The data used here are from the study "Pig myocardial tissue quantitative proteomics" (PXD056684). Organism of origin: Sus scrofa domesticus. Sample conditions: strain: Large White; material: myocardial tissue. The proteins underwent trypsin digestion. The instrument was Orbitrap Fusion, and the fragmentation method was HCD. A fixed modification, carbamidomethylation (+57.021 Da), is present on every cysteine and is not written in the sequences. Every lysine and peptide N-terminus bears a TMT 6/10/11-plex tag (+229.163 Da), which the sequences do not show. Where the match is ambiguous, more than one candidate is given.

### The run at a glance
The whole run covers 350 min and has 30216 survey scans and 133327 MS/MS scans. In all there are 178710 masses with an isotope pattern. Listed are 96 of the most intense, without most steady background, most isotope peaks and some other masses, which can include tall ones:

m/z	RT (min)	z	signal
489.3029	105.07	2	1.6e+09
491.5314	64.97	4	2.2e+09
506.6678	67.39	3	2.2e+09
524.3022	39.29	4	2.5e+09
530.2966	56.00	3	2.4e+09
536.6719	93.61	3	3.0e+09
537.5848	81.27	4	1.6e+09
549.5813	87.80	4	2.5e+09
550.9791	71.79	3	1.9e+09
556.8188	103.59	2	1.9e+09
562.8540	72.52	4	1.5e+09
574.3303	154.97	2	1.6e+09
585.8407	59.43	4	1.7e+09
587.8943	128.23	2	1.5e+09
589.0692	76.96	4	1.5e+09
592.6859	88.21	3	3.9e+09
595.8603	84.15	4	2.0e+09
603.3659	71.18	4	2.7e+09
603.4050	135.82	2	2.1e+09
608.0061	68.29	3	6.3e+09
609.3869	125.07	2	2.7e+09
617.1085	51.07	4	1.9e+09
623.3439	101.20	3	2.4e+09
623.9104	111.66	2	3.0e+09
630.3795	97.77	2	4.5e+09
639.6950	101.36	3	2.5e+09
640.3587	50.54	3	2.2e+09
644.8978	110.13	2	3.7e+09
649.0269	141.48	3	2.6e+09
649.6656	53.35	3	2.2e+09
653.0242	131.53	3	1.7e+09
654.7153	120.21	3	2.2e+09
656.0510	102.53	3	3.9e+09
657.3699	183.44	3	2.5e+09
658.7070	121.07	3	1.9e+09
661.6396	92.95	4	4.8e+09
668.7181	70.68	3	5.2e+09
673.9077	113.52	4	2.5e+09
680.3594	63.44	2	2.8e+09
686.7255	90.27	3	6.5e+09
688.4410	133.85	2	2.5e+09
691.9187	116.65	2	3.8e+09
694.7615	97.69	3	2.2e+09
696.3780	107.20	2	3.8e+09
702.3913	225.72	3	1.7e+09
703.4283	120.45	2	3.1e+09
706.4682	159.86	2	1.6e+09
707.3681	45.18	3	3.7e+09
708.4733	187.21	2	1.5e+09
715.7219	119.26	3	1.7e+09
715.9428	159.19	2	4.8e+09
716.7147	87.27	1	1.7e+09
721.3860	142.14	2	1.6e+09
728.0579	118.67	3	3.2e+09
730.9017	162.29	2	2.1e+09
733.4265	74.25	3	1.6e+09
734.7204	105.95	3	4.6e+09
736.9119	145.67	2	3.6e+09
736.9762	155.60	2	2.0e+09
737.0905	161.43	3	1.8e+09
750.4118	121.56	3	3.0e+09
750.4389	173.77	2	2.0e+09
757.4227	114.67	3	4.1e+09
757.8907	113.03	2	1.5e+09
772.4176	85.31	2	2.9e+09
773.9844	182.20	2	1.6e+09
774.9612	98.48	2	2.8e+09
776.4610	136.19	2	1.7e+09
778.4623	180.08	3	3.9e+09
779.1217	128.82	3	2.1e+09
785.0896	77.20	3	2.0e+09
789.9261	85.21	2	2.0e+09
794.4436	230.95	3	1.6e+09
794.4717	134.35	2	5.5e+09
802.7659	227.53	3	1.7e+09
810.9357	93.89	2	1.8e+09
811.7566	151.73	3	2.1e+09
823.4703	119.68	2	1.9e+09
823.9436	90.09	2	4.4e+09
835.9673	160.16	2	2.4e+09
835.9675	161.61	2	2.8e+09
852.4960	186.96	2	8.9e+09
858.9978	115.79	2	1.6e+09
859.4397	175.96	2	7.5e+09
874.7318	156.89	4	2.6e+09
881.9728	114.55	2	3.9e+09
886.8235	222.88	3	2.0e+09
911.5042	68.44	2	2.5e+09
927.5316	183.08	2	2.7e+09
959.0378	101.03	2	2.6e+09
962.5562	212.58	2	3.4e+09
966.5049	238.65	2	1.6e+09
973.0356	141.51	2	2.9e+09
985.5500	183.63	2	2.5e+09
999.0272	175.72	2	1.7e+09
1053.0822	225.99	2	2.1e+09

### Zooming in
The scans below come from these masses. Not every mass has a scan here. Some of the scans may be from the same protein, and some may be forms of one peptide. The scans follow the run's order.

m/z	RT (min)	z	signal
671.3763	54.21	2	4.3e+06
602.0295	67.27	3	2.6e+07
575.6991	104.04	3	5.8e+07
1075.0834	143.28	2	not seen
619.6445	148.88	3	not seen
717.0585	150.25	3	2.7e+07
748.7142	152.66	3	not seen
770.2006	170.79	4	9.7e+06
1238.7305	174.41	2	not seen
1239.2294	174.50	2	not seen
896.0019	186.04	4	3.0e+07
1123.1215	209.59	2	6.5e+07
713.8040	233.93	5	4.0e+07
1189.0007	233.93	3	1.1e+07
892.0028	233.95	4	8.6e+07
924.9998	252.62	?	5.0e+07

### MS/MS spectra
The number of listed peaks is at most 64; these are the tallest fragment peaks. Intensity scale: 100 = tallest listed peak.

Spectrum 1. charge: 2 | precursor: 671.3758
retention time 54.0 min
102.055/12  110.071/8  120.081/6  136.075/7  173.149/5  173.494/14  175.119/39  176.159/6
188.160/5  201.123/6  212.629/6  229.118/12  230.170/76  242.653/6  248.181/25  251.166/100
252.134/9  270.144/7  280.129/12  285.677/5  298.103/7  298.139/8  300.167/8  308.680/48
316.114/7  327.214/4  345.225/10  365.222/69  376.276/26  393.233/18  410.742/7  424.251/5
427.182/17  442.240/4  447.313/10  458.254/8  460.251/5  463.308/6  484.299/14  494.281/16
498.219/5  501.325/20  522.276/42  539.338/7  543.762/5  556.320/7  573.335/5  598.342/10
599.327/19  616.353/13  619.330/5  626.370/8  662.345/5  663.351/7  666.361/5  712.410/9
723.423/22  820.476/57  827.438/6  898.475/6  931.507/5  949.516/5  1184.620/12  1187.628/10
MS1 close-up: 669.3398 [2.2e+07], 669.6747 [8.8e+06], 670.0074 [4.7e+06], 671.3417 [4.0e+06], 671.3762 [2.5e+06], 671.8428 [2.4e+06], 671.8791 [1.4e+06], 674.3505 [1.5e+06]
Assignment: YEPPSYK, probability 99%
Protein: Myosin-binding protein C, cardiac-type (A0A8D0S2S8)
Explained peaks:
102.055/12 [immonium E]  110.071/8 [?]  120.081/6 [?]  136.075/7 [immonium Y]  173.149/5 [?]  173.494/14 [?]  175.119/39 [?]  176.159/6 [?]
188.160/5 [?]  201.123/6 [?]  212.629/6 [?]  229.118/12 [?]  230.170/76 [whole tag]  242.653/6 [?]  248.181/25 [?]  251.166/100 [?]
252.134/9 [?]  270.144/7 [?]  280.129/12 [?]  285.677/5 [?]  298.103/7 [?]  298.139/8 [?]  300.167/8 [?]  308.680/48 [?]
316.114/7 [?]  327.214/4 [?]  345.225/10 [?]  365.222/69 [?]  376.276/26 [y1+]  393.233/18 [b1+]  410.742/7 [y5++]  424.251/5 [?]
427.182/17 [?]  442.240/4 [?]  447.313/10 [?]  458.254/8 [?]  460.251/5 [?]  463.308/6 [?]  484.299/14 [?]  494.281/16 [a2+]
498.219/5 [?]  501.325/20 [?]  522.276/42 [b2+]  539.338/7 [y2+]  543.762/5 [?]  556.320/7 [?]  573.335/5 [?]  598.342/10 [?]
599.327/19 [?]  616.353/13 [?]  619.330/5 [b3+]  626.370/8 [y3+]  662.345/5 [?]  663.351/7 [?]  666.361/5 [?]  712.410/9 [?]
723.423/22 [y4+]  820.476/57 [y5+]  827.438/6 [?]  898.475/6 [?]  931.507/5 [y6-H2O+]  949.516/5 [y6+]  1184.620/12 [?]  1187.628/10 [?]

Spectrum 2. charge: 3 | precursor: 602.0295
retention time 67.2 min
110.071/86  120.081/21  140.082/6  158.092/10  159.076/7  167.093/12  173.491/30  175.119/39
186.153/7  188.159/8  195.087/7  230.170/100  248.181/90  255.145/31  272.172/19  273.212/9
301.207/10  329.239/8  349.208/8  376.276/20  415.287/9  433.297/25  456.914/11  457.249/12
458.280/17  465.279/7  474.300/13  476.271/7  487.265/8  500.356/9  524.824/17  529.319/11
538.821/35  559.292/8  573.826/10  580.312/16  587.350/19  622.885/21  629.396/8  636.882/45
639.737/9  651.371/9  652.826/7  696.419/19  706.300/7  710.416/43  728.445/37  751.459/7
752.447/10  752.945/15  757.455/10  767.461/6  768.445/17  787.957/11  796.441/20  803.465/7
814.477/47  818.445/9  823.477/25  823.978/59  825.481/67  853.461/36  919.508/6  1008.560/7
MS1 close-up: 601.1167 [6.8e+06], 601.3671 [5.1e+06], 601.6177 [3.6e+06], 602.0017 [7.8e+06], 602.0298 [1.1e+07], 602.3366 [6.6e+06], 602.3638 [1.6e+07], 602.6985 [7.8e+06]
Assignment: ASTTKEPVFIPR, probability 99%
Protein: Myosin-binding protein C, cardiac-type (A0A8D0S2S8)
Explained peaks:
110.071/86 [?]  120.081/21 [immonium F]  140.082/6 [?]  158.092/10 [y1-NH3+]  159.076/7 [?]  167.093/12 [?]  173.491/30 [?]  175.119/39 [y1+]
186.153/7 [?]  188.159/8 [?]  195.087/7 [?]  230.170/100 [whole tag]  248.181/90 [?]  255.145/31 [y2-NH3+]  272.172/19 [y2+]  273.212/9 [a1+]
301.207/10 [b1+]  329.239/8 [?]  349.208/8 [?]  376.276/20 [?]  415.287/9 [?]  433.297/25 [?]  456.914/11 [?]  457.249/12 [?]
458.280/17 [?]  465.279/7 [?]  474.300/13 [b5++]  476.271/7 [?]  487.265/8 [?]  500.356/9 [?]  524.824/17 [?]  529.319/11 [?]
538.821/35 [b6++]  559.292/8 [?]  573.826/10 [?]  580.312/16 [?]  587.350/19 [b7++]  622.885/21 [?]  629.396/8 [?]  636.882/45 [b8++]
639.737/9 [?]  651.371/9 [?]  652.826/7 [?]  696.419/19 [?]  706.300/7 [?]  710.416/43 [b9++]  728.445/37 [y6+]  751.459/7 [?]
752.447/10 [y11++]  752.945/15 [y11++ iso1]  757.455/10 [?]  767.461/6 [?]  768.445/17 [?]  787.957/11 [?]  796.441/20 [?]  803.465/7 [?]
814.477/47 [?]  818.445/9 [?]  823.477/25 [?]  823.978/59 [?]  825.481/67 [?]  853.461/36 [?]  919.508/6 [?]  1008.560/7 [?]

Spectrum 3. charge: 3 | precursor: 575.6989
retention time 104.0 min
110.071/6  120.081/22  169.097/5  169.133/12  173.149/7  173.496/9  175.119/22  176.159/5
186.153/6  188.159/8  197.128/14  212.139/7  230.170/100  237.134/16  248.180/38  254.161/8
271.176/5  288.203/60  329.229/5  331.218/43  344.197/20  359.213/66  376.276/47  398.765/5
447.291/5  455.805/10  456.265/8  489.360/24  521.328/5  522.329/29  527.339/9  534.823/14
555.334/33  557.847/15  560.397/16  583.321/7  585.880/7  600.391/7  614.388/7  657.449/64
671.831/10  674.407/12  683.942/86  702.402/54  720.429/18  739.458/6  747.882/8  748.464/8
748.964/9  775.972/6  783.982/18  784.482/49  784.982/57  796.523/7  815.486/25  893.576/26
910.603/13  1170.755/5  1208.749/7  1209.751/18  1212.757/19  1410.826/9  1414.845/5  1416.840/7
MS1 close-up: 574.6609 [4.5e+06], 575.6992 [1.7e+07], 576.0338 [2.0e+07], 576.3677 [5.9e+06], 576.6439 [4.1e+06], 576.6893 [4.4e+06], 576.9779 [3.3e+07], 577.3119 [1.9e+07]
Assignment: EPVFIPRPAIK, probability 99%
Protein: Myosin-binding protein C, cardiac-type (A0A8D0S2S8)
Explained peaks:
110.071/6 [?]  120.081/22 [immonium F]  169.097/5 [int(PA)]  169.133/12 [int(PV-CO)]  173.149/7 [?]  173.496/9 [?]  175.119/22 [?]  176.159/5 [?]
186.153/6 [?]  188.159/8 [?]  197.128/14 [int(PV)]  212.139/7 [?]  230.170/100 [whole tag]  237.134/16 [?]  248.180/38 [?]  254.161/8 [int(PR)]
271.176/5 [?]  288.203/60 [?]  329.229/5 [y4++]  331.218/43 [a1+]  344.197/20 [int(PVF)]  359.213/66 [b1+]  376.276/47 [y1+]  398.765/5 [y5-NH3++]
447.291/5 [y6-NH3++]  455.805/10 [y6++]  456.265/8 [b2+]  489.360/24 [y2+]  521.328/5 [?]  522.329/29 [?]  527.339/9 [a3+]  534.823/14 [b7++]
555.334/33 [b3+]  557.847/15 [?]  560.397/16 [y3+]  583.321/7 [?]  585.880/7 [y8++]  600.391/7 [?]  614.388/7 [?]  657.449/64 [y4+]
671.831/10 [?]  674.407/12 [a4+]  683.942/86 [y10++]  702.402/54 [b4+]  720.429/18 [?]  739.458/6 [?]  747.882/8 [?]  748.464/8 [?]
748.964/9 [?]  775.972/6 [?]  783.982/18 [?]  784.482/49 [?]  784.982/57 [?]  796.523/7 [y5-NH3+]  815.486/25 [b5+]  893.576/26 [y6-NH3+]
910.603/13 [y6+]  1170.755/5 [y8+]  1208.749/7 [?]  1209.751/18 [?]  1212.757/19 [?]  1410.826/9 [?]  1414.845/5 [?]  1416.840/7 [?]

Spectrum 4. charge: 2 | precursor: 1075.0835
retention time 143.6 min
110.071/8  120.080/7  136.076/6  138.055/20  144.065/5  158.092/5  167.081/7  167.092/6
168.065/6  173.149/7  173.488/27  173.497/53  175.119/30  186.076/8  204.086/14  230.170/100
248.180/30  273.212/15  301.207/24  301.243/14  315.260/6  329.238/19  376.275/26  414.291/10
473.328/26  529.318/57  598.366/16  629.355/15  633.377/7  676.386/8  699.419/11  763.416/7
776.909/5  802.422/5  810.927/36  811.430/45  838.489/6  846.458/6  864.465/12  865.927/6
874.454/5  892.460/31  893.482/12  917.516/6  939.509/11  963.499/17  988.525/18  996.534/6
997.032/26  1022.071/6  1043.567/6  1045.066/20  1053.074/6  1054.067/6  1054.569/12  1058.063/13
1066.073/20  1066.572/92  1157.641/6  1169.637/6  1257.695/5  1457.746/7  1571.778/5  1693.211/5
Assignment: ALDFSEAPSFTRPLVNR, probability 99%
Protein: Myosin-binding protein C, cardiac-type (A0A8D0S2S8)
Explained peaks:
110.071/8 [?]  120.080/7 [immonium F]  136.076/6 [?]  138.055/20 [?]  144.065/5 [?]  158.092/5 [y1-NH3+]  167.081/7 [?]  167.092/6 [?]
168.065/6 [?]  173.149/7 [?]  173.488/27 [?]  173.497/53 [?]  175.119/30 [y1+]  186.076/8 [?]  204.086/14 [?]  230.170/100 [whole tag]
248.180/30 [?]  273.212/15 [a1+]  301.207/24 [b1+]  301.243/14 [?]  315.260/6 [?]  329.238/19 [?]  376.275/26 [?]  414.291/10 [b2+]
473.328/26 [?]  529.318/57 [b3+]  598.366/16 [y5+]  629.355/15 [y11++]  633.377/7 [?]  676.386/8 [b4+]  699.419/11 [?]  763.416/7 [b5+]
776.909/5 [?]  802.422/5 [?]  810.927/36 [y14++]  811.430/45 [y14++ iso1]  838.489/6 [y7-NH3+]  846.458/6 [?]  864.465/12 [a6+]  865.927/6 [?]
874.454/5 [b6-H2O+]  892.460/31 [b6+]  893.482/12 [?]  917.516/6 [?]  939.509/11 [?]  963.499/17 [b7+]  988.525/18 [?]  996.534/6 [?]
997.032/26 [?]  1022.071/6 [?]  1043.567/6 [?]  1045.066/20 [?]  1053.074/6 [?]  1054.067/6 [?]  1054.569/12 [?]  1058.063/13 [?]
1066.073/20 [precursor-H2O++]  1066.572/92 [precursor-NH3++]  1157.641/6 [?]  1169.637/6 [y10-NH3+]  1257.695/5 [y11+]  1457.746/7 [?]  1571.778/5 [?]  1693.211/5 [?]

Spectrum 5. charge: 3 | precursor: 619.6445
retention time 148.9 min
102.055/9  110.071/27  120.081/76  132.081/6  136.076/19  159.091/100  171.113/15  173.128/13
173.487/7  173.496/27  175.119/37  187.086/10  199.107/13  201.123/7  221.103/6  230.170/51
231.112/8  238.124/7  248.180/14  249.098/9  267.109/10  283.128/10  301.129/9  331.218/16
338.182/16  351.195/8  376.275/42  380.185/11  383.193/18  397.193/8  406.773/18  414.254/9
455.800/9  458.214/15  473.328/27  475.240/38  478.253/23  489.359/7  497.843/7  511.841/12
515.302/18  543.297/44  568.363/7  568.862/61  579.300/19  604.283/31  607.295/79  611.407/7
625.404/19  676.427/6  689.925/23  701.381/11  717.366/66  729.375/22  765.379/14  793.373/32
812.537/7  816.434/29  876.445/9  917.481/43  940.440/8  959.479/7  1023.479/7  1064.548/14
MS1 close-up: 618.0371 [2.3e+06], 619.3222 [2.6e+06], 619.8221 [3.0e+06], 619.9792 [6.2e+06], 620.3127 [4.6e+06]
Assignment: TM[Oxidation]EWFTVLEHYR, probability 99%
Protein: Myosin-binding protein C, cardiac-type (A0A8D0S2S8)
Explained peaks:
102.055/9 [immonium E]  110.071/27 [immonium H]  120.081/76 [immonium F]  132.081/6 [?]  136.076/19 [immonium Y]  159.091/100 [immonium W]  171.113/15 [?]  173.128/13 [int(TV-CO)]
173.487/7 [?]  173.496/27 [?]  175.119/37 [y1+]  187.086/10 [?]  199.107/13 [?]  201.123/7 [int(TV)]  221.103/6 [?]  230.170/51 [whole tag]
231.112/8 [?]  238.124/7 [y3++]  248.180/14 [?]  249.098/9 [int(EH-H2O)]  267.109/10 [int(EH)]  283.128/10 [?]  301.129/9 [int(HY)]  331.218/16 [b1+]
338.182/16 [y2+]  351.195/8 [?]  376.275/42 [?]  380.185/11 [?]  383.193/18 [?]  397.193/8 [?]  406.773/18 [?]  414.254/9 [b2-CH4SO+]
455.800/9 [?]  458.214/15 [y3-NH3+]  473.328/27 [?]  475.240/38 [y3+]  478.253/23 [b2+]  489.359/7 [?]  497.843/7 [?]  511.841/12 [?]
515.302/18 [?]  543.297/44 [b3-CH4SO+]  568.363/7 [?]  568.862/61 [?]  579.300/19 [a3+]  604.283/31 [y4+]  607.295/79 [b3+]  611.407/7 [?]
625.404/19 [?]  676.427/6 [?]  689.925/23 [?]  701.381/11 [?]  717.366/66 [y5+]  729.375/22 [b4-CH4SO+]  765.379/14 [a4+]  793.373/32 [b4+]
812.537/7 [?]  816.434/29 [y6+]  876.445/9 [b5-CH4SO+]  917.481/43 [y7+]  940.440/8 [b5+]  959.479/7 [?]  1023.479/7 [b6-H2O+]  1064.548/14 [y8+]

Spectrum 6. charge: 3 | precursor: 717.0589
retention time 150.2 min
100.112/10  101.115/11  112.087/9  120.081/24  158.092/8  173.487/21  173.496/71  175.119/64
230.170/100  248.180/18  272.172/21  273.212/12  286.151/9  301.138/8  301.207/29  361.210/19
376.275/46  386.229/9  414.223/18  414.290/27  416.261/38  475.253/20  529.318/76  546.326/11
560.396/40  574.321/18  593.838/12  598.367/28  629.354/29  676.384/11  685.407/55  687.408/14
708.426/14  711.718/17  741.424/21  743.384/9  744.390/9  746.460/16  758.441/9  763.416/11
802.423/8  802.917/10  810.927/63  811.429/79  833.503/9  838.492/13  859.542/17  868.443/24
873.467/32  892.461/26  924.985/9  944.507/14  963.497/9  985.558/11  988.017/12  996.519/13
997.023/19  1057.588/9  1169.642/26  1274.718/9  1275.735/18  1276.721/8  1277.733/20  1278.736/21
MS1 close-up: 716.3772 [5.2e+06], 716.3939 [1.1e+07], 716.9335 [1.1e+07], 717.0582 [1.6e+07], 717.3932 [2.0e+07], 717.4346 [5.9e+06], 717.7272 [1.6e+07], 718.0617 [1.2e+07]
Same neutral mass as scan 4, in a different charge state, but 7 min later. Shared peaks include scan 4's b4+, b5+, b6+, b7+, y1+, y5+, y11++ and y14++.
Assignment: ALDFSEAPSFTRPLVNR, probability 99%
Protein: Myosin-binding protein C, cardiac-type (A0A8D0S2S8)
Explained peaks:
100.112/10 [?]  101.115/11 [?]  112.087/9 [immonium R-NH3]  120.081/24 [immonium F]  158.092/8 [y1-NH3+]  173.487/21 [?]  173.496/71 [?]  175.119/64 [y1+]
230.170/100 [whole tag]  248.180/18 [?]  272.172/21 [?]  273.212/12 [a1+]  286.151/9 [?]  301.138/8 [?]  301.207/29 [b1+]  361.210/19 [?]
376.275/46 [?]  386.229/9 [?]  414.223/18 [?]  414.290/27 [b2+]  416.261/38 [?]  475.253/20 [?]  529.318/76 [b3+]  546.326/11 [?]
560.396/40 [?]  574.321/18 [?]  593.838/12 [y10++]  598.367/28 [y5+]  629.354/29 [y11++]  676.384/11 [b4+]  685.407/55 [?]  687.408/14 [?]
708.426/14 [?]  711.718/17 [?]  741.424/21 [?]  743.384/9 [?]  744.390/9 [?]  746.460/16 [?]  758.441/9 [?]  763.416/11 [b5+]
802.423/8 [?]  802.917/10 [?]  810.927/63 [y14++]  811.429/79 [y14++ iso1]  833.503/9 [?]  838.492/13 [y7-NH3+]  859.542/17 [?]  868.443/24 [y15++]
873.467/32 [?]  892.461/26 [b6+]  924.985/9 [y16++]  944.507/14 [?]  963.497/9 [b7+]  985.558/11 [y8-NH3+]  988.017/12 [b16++]  996.519/13 [?]
997.023/19 [?]  1057.588/9 [?]  1169.642/26 [y10-NH3+]  1274.718/9 [?]  1275.735/18 [?]  1276.721/8 [?]  1277.733/20 [?]  1278.736/21 [?]
Likely interfering peptide: MNVLADALK, charge 2, m/z 716.93; its peaks: 376.275 = y1+, 475.253 = b2+, 560.396 = y3+, 574.321 = b3+, 687.408 = b4+, 746.460 = y5+, 758.441 = b5+, 859.542 = y6+, 873.467 = b6+, 944.507 = b7+, 1057.588 = b8+

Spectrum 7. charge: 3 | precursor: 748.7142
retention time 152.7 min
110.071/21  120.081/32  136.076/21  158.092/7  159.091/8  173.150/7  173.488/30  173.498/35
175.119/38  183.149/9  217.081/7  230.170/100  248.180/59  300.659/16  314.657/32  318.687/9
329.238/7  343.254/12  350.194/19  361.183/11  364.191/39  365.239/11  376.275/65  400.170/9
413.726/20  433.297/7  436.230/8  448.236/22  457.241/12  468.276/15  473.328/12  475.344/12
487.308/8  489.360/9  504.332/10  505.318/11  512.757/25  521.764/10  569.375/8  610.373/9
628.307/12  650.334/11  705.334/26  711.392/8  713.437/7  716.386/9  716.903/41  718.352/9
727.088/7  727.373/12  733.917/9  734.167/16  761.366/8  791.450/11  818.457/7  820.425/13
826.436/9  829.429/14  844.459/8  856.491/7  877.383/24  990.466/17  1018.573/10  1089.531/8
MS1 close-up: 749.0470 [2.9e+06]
Assignment: THCVVSELVIGN[Deamidated]GYYFR, probability 98%
Protein: Myosin-binding protein C, cardiac-type (A0A8D0S2S8)
Explained peaks:
110.071/21 [immonium H]  120.081/32 [immonium F]  136.076/21 [immonium Y]  158.092/7 [y1-NH3+]  159.091/8 [?]  173.150/7 [?]  173.488/30 [?]  173.498/35 [?]
175.119/38 [y1+]  183.149/9 [?]  217.081/7 [?]  230.170/100 [whole tag]  248.180/59 [?]  300.659/16 [?]  314.657/32 [b3++]  318.687/9 [?]
329.238/7 [?]  343.254/12 [?]  350.194/19 [?]  361.183/11 [?]  364.191/39 [b4++]  365.239/11 [?]  376.275/65 [?]  400.170/9 [?]
413.726/20 [b5++]  433.297/7 [?]  436.230/8 [?]  448.236/22 [b6-H2O++]  457.241/12 [b6++]  468.276/15 [b2+]  473.328/12 [?]  475.344/12 [?]
487.308/8 [?]  489.360/9 [?]  504.332/10 [?]  505.318/11 [?]  512.757/25 [b7-H2O++]  521.764/10 [b7++]  569.375/8 [?]  610.373/9 [?]
628.307/12 [b3+]  650.334/11 [?]  705.334/26 [y5+]  711.392/8 [?]  713.437/7 [?]  716.386/9 [?]  716.903/41 [?]  718.352/9 [?]
727.088/7 [?]  727.373/12 [b4+]  733.917/9 [?]  734.167/16 [?]  761.366/8 [?]  791.450/11 [?]  818.457/7 [?]  820.425/13 [?]
826.436/9 [b5+]  829.429/14 [?]  844.459/8 [?]  856.491/7 [?]  877.383/24 [y7+]  990.466/17 [y8+]  1018.573/10 [?]  1089.531/8 [y9+]

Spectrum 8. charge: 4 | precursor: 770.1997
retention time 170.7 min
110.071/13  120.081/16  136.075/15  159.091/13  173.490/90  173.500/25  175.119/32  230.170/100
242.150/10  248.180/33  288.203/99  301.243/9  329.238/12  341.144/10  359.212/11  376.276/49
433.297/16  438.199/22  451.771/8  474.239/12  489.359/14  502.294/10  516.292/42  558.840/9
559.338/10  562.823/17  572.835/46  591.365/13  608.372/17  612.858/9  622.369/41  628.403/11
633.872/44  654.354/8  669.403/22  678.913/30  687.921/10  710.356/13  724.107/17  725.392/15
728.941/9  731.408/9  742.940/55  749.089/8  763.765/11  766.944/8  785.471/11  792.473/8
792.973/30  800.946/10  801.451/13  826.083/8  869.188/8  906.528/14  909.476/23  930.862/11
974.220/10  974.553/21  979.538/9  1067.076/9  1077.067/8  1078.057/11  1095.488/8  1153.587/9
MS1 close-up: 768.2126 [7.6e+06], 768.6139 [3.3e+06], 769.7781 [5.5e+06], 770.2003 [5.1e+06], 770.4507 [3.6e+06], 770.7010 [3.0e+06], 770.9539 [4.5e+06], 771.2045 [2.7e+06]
Assignment: EDKAELVLQVIDKPSPPQDIR, probability 99%
Protein: Myosin-binding protein C, cardiac-type (A0A8D0S2S8)
Explained peaks:
110.071/13 [?]  120.081/16 [?]  136.075/15 [?]  159.091/13 [?]  173.490/90 [?]  173.500/25 [?]  175.119/32 [y1+]  230.170/100 [whole tag]
242.150/10 [?]  248.180/33 [?]  288.203/99 [y2+]  301.243/9 [?]  329.238/12 [?]  341.144/10 [int(PQD)]  359.212/11 [b1+]  376.276/49 [?]
433.297/16 [?]  438.199/22 [int(PPQD)]  451.771/8 [b4++]  474.239/12 [b2+]  489.359/14 [?]  502.294/10 [?]  516.292/42 [b5++]  558.840/9 [?]
559.338/10 [?]  562.823/17 [?]  572.835/46 [b6++]  591.365/13 [?]  608.372/17 [?]  612.858/9 [?]  622.369/41 [b7++]  628.403/11 [?]
633.872/44 [y9++]  654.354/8 [?]  669.403/22 [?]  678.913/30 [b8++]  687.921/10 [?]  710.356/13 [?]  724.107/17 [?]  725.392/15 [y6+]
728.941/9 [?]  731.408/9 [?]  742.940/55 [b9++]  749.089/8 [?]  763.765/11 [?]  766.944/8 [?]  785.471/11 [?]  792.473/8 [b10++]
792.973/30 [?]  800.946/10 [?]  801.451/13 [?]  826.083/8 [?]  869.188/8 [?]  906.528/14 [b12++]  909.476/23 [y8+]  930.862/11 [b19+++]
974.220/10 [?]  974.553/21 [?]  979.538/9 [?]  1067.076/9 [?]  1077.067/8 [?]  1078.057/11 [?]  1095.488/8 [?]  1153.587/9 [?]

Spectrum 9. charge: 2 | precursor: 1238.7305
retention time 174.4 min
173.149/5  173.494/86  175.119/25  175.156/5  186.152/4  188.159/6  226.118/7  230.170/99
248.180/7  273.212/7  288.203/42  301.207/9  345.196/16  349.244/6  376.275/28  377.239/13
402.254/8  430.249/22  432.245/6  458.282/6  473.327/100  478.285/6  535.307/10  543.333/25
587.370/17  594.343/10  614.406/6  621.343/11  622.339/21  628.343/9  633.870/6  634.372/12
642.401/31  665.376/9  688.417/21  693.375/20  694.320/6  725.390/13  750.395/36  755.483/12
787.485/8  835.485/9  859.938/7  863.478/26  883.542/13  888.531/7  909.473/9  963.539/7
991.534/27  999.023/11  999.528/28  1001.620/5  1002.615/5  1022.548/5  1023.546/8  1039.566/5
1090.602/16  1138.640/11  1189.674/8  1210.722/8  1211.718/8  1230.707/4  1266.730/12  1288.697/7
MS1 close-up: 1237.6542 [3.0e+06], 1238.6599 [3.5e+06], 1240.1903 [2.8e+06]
Relative to scan 8, this peptide measures about 601.32 Da lighter. Recurring here: scan 8's y1+, y2+, y6+, y8+ and y9++.
Assignment: AELVLQVIDKPSPPQDIR, probability 99%
Protein: Myosin-binding protein C, cardiac-type (A0A8D0S2S8)
Explained peaks:
173.149/5 [?]  173.494/86 [?]  175.119/25 [y1+]  175.156/5 [?]  186.152/4 [?]  188.159/6 [?]  226.118/7 [?]  230.170/99 [whole tag]
248.180/7 [?]  273.212/7 [a1+]  288.203/42 [y2+]  301.207/9 [b1+]  345.196/16 [?]  349.244/6 [?]  376.275/28 [?]  377.239/13 [?]
402.254/8 [a2+]  430.249/22 [b2+]  432.245/6 [?]  458.282/6 [?]  473.327/100 [?]  478.285/6 [?]  535.307/10 [?]  543.333/25 [b3+]
587.370/17 [?]  594.343/10 [?]  614.406/6 [a4+]  621.343/11 [?]  622.339/21 [?]  628.343/9 [y5+]  633.870/6 [y9++]  634.372/12 [?]
642.401/31 [b4+]  665.376/9 [?]  688.417/21 [?]  693.375/20 [?]  694.320/6 [?]  725.390/13 [y6+]  750.395/36 [?]  755.483/12 [b5+]
787.485/8 [?]  835.485/9 [?]  859.938/7 [?]  863.478/26 [?]  883.542/13 [b6+]  888.531/7 [?]  909.473/9 [y8+]  963.539/7 [?]
991.534/27 [?]  999.023/11 [?]  999.528/28 [?]  1001.620/5 [?]  1002.615/5 [?]  1022.548/5 [?]  1023.546/8 [?]  1039.566/5 [?]
1090.602/16 [?]  1138.640/11 [?]  1189.674/8 [?]  1210.722/8 [b9+]  1211.718/8 [b9+ iso1]  1230.707/4 [?]  1266.730/12 [y9+]  1288.697/7 [?]
Likely interfering peptide: FTGSAGIQVVGDDLTVTNPK, charge 2, m/z 1239.19; its peaks: 376.275 = y1+, 473.327 = y2+, 478.285 = b2+, 535.307 = b3+, 587.370 = y3+, 622.339 = b4+, 688.417 = y4+, 693.375 = b5+, 750.395 = b6+, 787.485 = y5+, 863.478 = b7+, 888.531 = y6+, 991.534 = b8+, 1001.620 = y7+, 1090.602 = b9+, 1189.674 = b10+, 1288.697 = y10+

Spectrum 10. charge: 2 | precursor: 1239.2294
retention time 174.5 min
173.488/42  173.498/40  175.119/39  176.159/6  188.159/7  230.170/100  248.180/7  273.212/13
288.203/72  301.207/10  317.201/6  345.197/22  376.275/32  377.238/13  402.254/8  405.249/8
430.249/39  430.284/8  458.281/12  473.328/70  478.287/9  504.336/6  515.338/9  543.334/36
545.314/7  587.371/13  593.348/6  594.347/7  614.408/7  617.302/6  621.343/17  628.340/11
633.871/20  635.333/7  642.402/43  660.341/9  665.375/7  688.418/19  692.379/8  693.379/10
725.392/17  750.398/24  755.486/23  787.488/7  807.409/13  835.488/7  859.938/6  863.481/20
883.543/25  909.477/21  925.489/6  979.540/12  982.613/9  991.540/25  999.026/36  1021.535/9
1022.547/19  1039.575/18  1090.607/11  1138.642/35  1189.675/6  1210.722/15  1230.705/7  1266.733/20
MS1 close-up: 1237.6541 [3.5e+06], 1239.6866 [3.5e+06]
Assignment: AELVLQVIDKPSPPQDIR selected as M+1, probability 99%
Protein: Myosin-binding protein C, cardiac-type (A0A8D0S2S8)
Explained peaks:
173.488/42 [?]  173.498/40 [?]  175.119/39 [y1+]  176.159/6 [?]  188.159/7 [?]  230.170/100 [whole tag]  248.180/7 [?]  273.212/13 [a1+]
288.203/72 [y2+]  301.207/10 [b1+]  317.201/6 [?]  345.197/22 [?]  376.275/32 [?]  377.238/13 [?]  402.254/8 [a2+]  405.249/8 [?]
430.249/39 [b2+]  430.284/8 [?]  458.281/12 [?]  473.328/70 [?]  478.287/9 [?]  504.336/6 [?]  515.338/9 [a3+]  543.334/36 [b3+]
545.314/7 [?]  587.371/13 [?]  593.348/6 [?]  594.347/7 [?]  614.408/7 [a4+]  617.302/6 [?]  621.343/17 [?]  628.340/11 [y5+]
633.871/20 [y9++]  635.333/7 [?]  642.402/43 [b4+]  660.341/9 [?]  665.375/7 [?]  688.418/19 [?]  692.379/8 [?]  693.379/10 [?]
725.392/17 [y6+]  750.398/24 [?]  755.486/23 [b5+]  787.488/7 [?]  807.409/13 [?]  835.488/7 [?]  859.938/6 [?]  863.481/20 [?]
883.543/25 [b6+]  909.477/21 [y8+]  925.489/6 [?]  979.540/12 [?]  982.613/9 [b7+]  991.540/25 [?]  999.026/36 [?]  1021.535/9 [?]
1022.547/19 [?]  1039.575/18 [?]  1090.607/11 [?]  1138.642/35 [?]  1189.675/6 [?]  1210.722/15 [b9+]  1230.705/7 [?]  1266.733/20 [y9+]

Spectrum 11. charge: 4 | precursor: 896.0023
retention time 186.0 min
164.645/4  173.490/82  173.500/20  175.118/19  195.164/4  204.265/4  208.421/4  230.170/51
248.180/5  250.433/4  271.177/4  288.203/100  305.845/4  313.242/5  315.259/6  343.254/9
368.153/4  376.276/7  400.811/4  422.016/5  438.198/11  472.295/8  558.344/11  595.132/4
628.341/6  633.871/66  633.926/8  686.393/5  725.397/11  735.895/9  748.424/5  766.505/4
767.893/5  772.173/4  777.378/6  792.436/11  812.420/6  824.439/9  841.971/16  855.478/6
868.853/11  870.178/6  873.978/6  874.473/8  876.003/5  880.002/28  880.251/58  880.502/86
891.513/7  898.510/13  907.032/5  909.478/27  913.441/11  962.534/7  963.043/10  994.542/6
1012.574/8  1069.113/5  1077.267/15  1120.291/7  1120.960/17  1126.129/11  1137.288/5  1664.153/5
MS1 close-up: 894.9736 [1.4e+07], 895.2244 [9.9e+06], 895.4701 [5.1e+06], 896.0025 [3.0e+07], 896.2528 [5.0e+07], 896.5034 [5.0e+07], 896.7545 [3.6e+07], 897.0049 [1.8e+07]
Against scan 8, this peptide measures about 503.21 Da heavier. Recurring here: that scan's y1+, y2+, y6+, y8+ and y9++. Shifted by that mass, divided by the ion's charge: scan 8's b5++ to 767.893 (b9++ here), b6++ to 824.439 (b10++ here), b7++ to 873.978 (b11++ here), b9++ to 994.542 (b13++ here).
Assignment: IENM[Oxidation]EDKAELVLQVIDKPSPPQDIR, probability 99%
Protein: Myosin-binding protein C, cardiac-type (A0A8D0S2S8)
Explained peaks:
164.645/4 [?]  173.490/82 [?]  173.500/20 [?]  175.118/19 [y1+]  195.164/4 [?]  204.265/4 [?]  208.421/4 [?]  230.170/51 [whole tag]
248.180/5 [?]  250.433/4 [?]  271.177/4 [y2-NH3+]  288.203/100 [y2+]  305.845/4 [?]  313.242/5 [?]  315.259/6 [a1+]  343.254/9 [b1+]
368.153/4 [?]  376.276/7 [?]  400.811/4 [?]  422.016/5 [?]  438.198/11 [int(PPQD)]  472.295/8 [b2+]  558.344/11 [a3+]  595.132/4 [?]
628.341/6 [y5+]  633.871/66 [y9++]  633.926/8 [?]  686.393/5 [?]  725.397/11 [y6+]  735.895/9 [?]  748.424/5 [?]  766.505/4 [?]
767.893/5 [b9++]  772.173/4 [?]  777.378/6 [?]  792.436/11 [?]  812.420/6 [y7+]  824.439/9 [b10++]  841.971/16 [?]  855.478/6 [?]
868.853/11 [y19+++]  870.178/6 [?]  873.978/6 [b11++]  874.473/8 [b11++ iso1]  876.003/5 [?]  880.002/28 [precursor-CH4SO++++]  880.251/58 [precursor-CH4SO++++ iso1]  880.502/86 [precursor-CH4SO++++ iso2]
891.513/7 [b17+++]  898.510/13 [?]  907.032/5 [?]  909.478/27 [y8+]  913.441/11 [b6-CH4SO+]  962.534/7 [?]  963.043/10 [?]  994.542/6 [b13++]
1012.574/8 [?]  1069.113/5 [?]  1077.267/15 [?]  1120.291/7 [?]  1120.960/17 [?]  1126.129/11 [?]  1137.288/5 [?]  1664.153/5 [?]

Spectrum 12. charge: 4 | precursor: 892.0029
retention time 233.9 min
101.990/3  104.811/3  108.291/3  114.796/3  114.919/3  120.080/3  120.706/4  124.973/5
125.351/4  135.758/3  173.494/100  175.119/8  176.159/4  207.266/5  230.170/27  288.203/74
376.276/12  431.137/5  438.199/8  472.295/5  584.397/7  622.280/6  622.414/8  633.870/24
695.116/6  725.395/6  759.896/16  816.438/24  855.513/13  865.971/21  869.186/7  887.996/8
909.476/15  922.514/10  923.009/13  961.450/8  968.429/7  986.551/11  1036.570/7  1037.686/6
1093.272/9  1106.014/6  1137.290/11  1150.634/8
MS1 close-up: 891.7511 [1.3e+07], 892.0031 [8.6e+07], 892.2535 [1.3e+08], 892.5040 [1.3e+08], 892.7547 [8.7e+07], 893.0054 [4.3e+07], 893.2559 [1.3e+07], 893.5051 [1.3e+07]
Relative to scan 11, this peptide measures about 16.00 Da lighter. Shared peaks include that scan's b2+, y1+, y2+, y6+, y8+ and y9++. Shifted by that mass, divided by the ion's charge: scan 11's b9++ to 759.896, b10++ to 816.438, b11++ to 865.971, b13++ to 986.551.
Assignment: IENMEDKAELVLQVIDKPSPPQDIR, probability 99%
Protein: Myosin-binding protein C, cardiac-type (A0A8D0S2S8)
Explained peaks:
101.990/3 [?]  104.811/3 [?]  108.291/3 [?]  114.796/3 [?]  114.919/3 [?]  120.080/3 [?]  120.706/4 [?]  124.973/5 [?]
125.351/4 [?]  135.758/3 [?]  173.494/100 [?]  175.119/8 [y1+]  176.159/4 [?]  207.266/5 [?]  230.170/27 [whole tag]  288.203/74 [y2+]
376.276/12 [?]  431.137/5 [?]  438.199/8 [int(PPQD)]  472.295/5 [b2+]  584.397/7 [?]  622.280/6 [int(PSPPQD)]  622.414/8 [?]  633.870/24 [y9++]
695.116/6 [?]  725.395/6 [y6+]  759.896/16 [b9++]  816.438/24 [b10++]  855.513/13 [?]  865.971/21 [b11++]  869.186/7 [?]  887.996/8 [?]
909.476/15 [y8+]  922.514/10 [b12++]  923.009/13 [b12++ iso1]  961.450/8 [b6+]  968.429/7 [?]  986.551/11 [b13++]  1036.570/7 [?]  1037.686/6 [?]
1093.272/9 [b23+++]  1106.014/6 [?]  1137.290/11 [?]  1150.634/8 [?]

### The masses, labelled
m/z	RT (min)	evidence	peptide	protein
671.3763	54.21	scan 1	YEPPSYK	Myosin-binding protein C, cardiac-type (A0A8D0S2S8)
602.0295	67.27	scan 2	ASTTKEPVFIPR	Myosin-binding protein C, cardiac-type (A0A8D0S2S8)
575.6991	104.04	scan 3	EPVFIPRPAIK	Myosin-binding protein C, cardiac-type (A0A8D0S2S8)
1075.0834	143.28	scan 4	ALDFSEAPSFTRPLVNR	Myosin-binding protein C, cardiac-type (A0A8D0S2S8)
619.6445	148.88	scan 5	TM[Oxidation]EWFTVLEHYR	Myosin-binding protein C, cardiac-type (A0A8D0S2S8)
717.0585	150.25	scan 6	ALDFSEAPSFTRPLVNR	Myosin-binding protein C, cardiac-type (A0A8D0S2S8)
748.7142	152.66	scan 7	THCVVSELVIGN[Deamidated]GYYFR	Myosin-binding protein C, cardiac-type (A0A8D0S2S8)
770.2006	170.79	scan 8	EDKAELVLQVIDKPSPPQDIR	Myosin-binding protein C, cardiac-type (A0A8D0S2S8)
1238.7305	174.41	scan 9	AELVLQVIDKPSPPQDIR	Myosin-binding protein C, cardiac-type (A0A8D0S2S8)
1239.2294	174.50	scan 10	AELVLQVIDKPSPPQDIR selected as M+1	Myosin-binding protein C, cardiac-type (A0A8D0S2S8)
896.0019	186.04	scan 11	IENM[Oxidation]EDKAELVLQVIDKPSPPQDIR	Myosin-binding protein C, cardiac-type (A0A8D0S2S8)
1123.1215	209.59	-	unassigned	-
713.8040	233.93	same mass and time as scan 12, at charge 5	IENMEDKAELVLQVIDKPSPPQDIR	Myosin-binding protein C, cardiac-type (A0A8D0S2S8)
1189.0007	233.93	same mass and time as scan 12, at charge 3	IENMEDKAELVLQVIDKPSPPQDIR	Myosin-binding protein C, cardiac-type (A0A8D0S2S8)
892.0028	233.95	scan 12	IENMEDKAELVLQVIDKPSPPQDIR	Myosin-binding protein C, cardiac-type (A0A8D0S2S8)
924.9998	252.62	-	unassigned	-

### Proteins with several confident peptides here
- Scans 1, 2, 3, 4, 5, 6, 7, 8, 9, 10, 11 and 12: 9 peptides of Myosin-binding protein C, cardiac-type (A0A8D0S2S8). These scans cover residues 1049-1073, 1109-1120, 1122-1138 and 1151-1190 of its 1274 residues.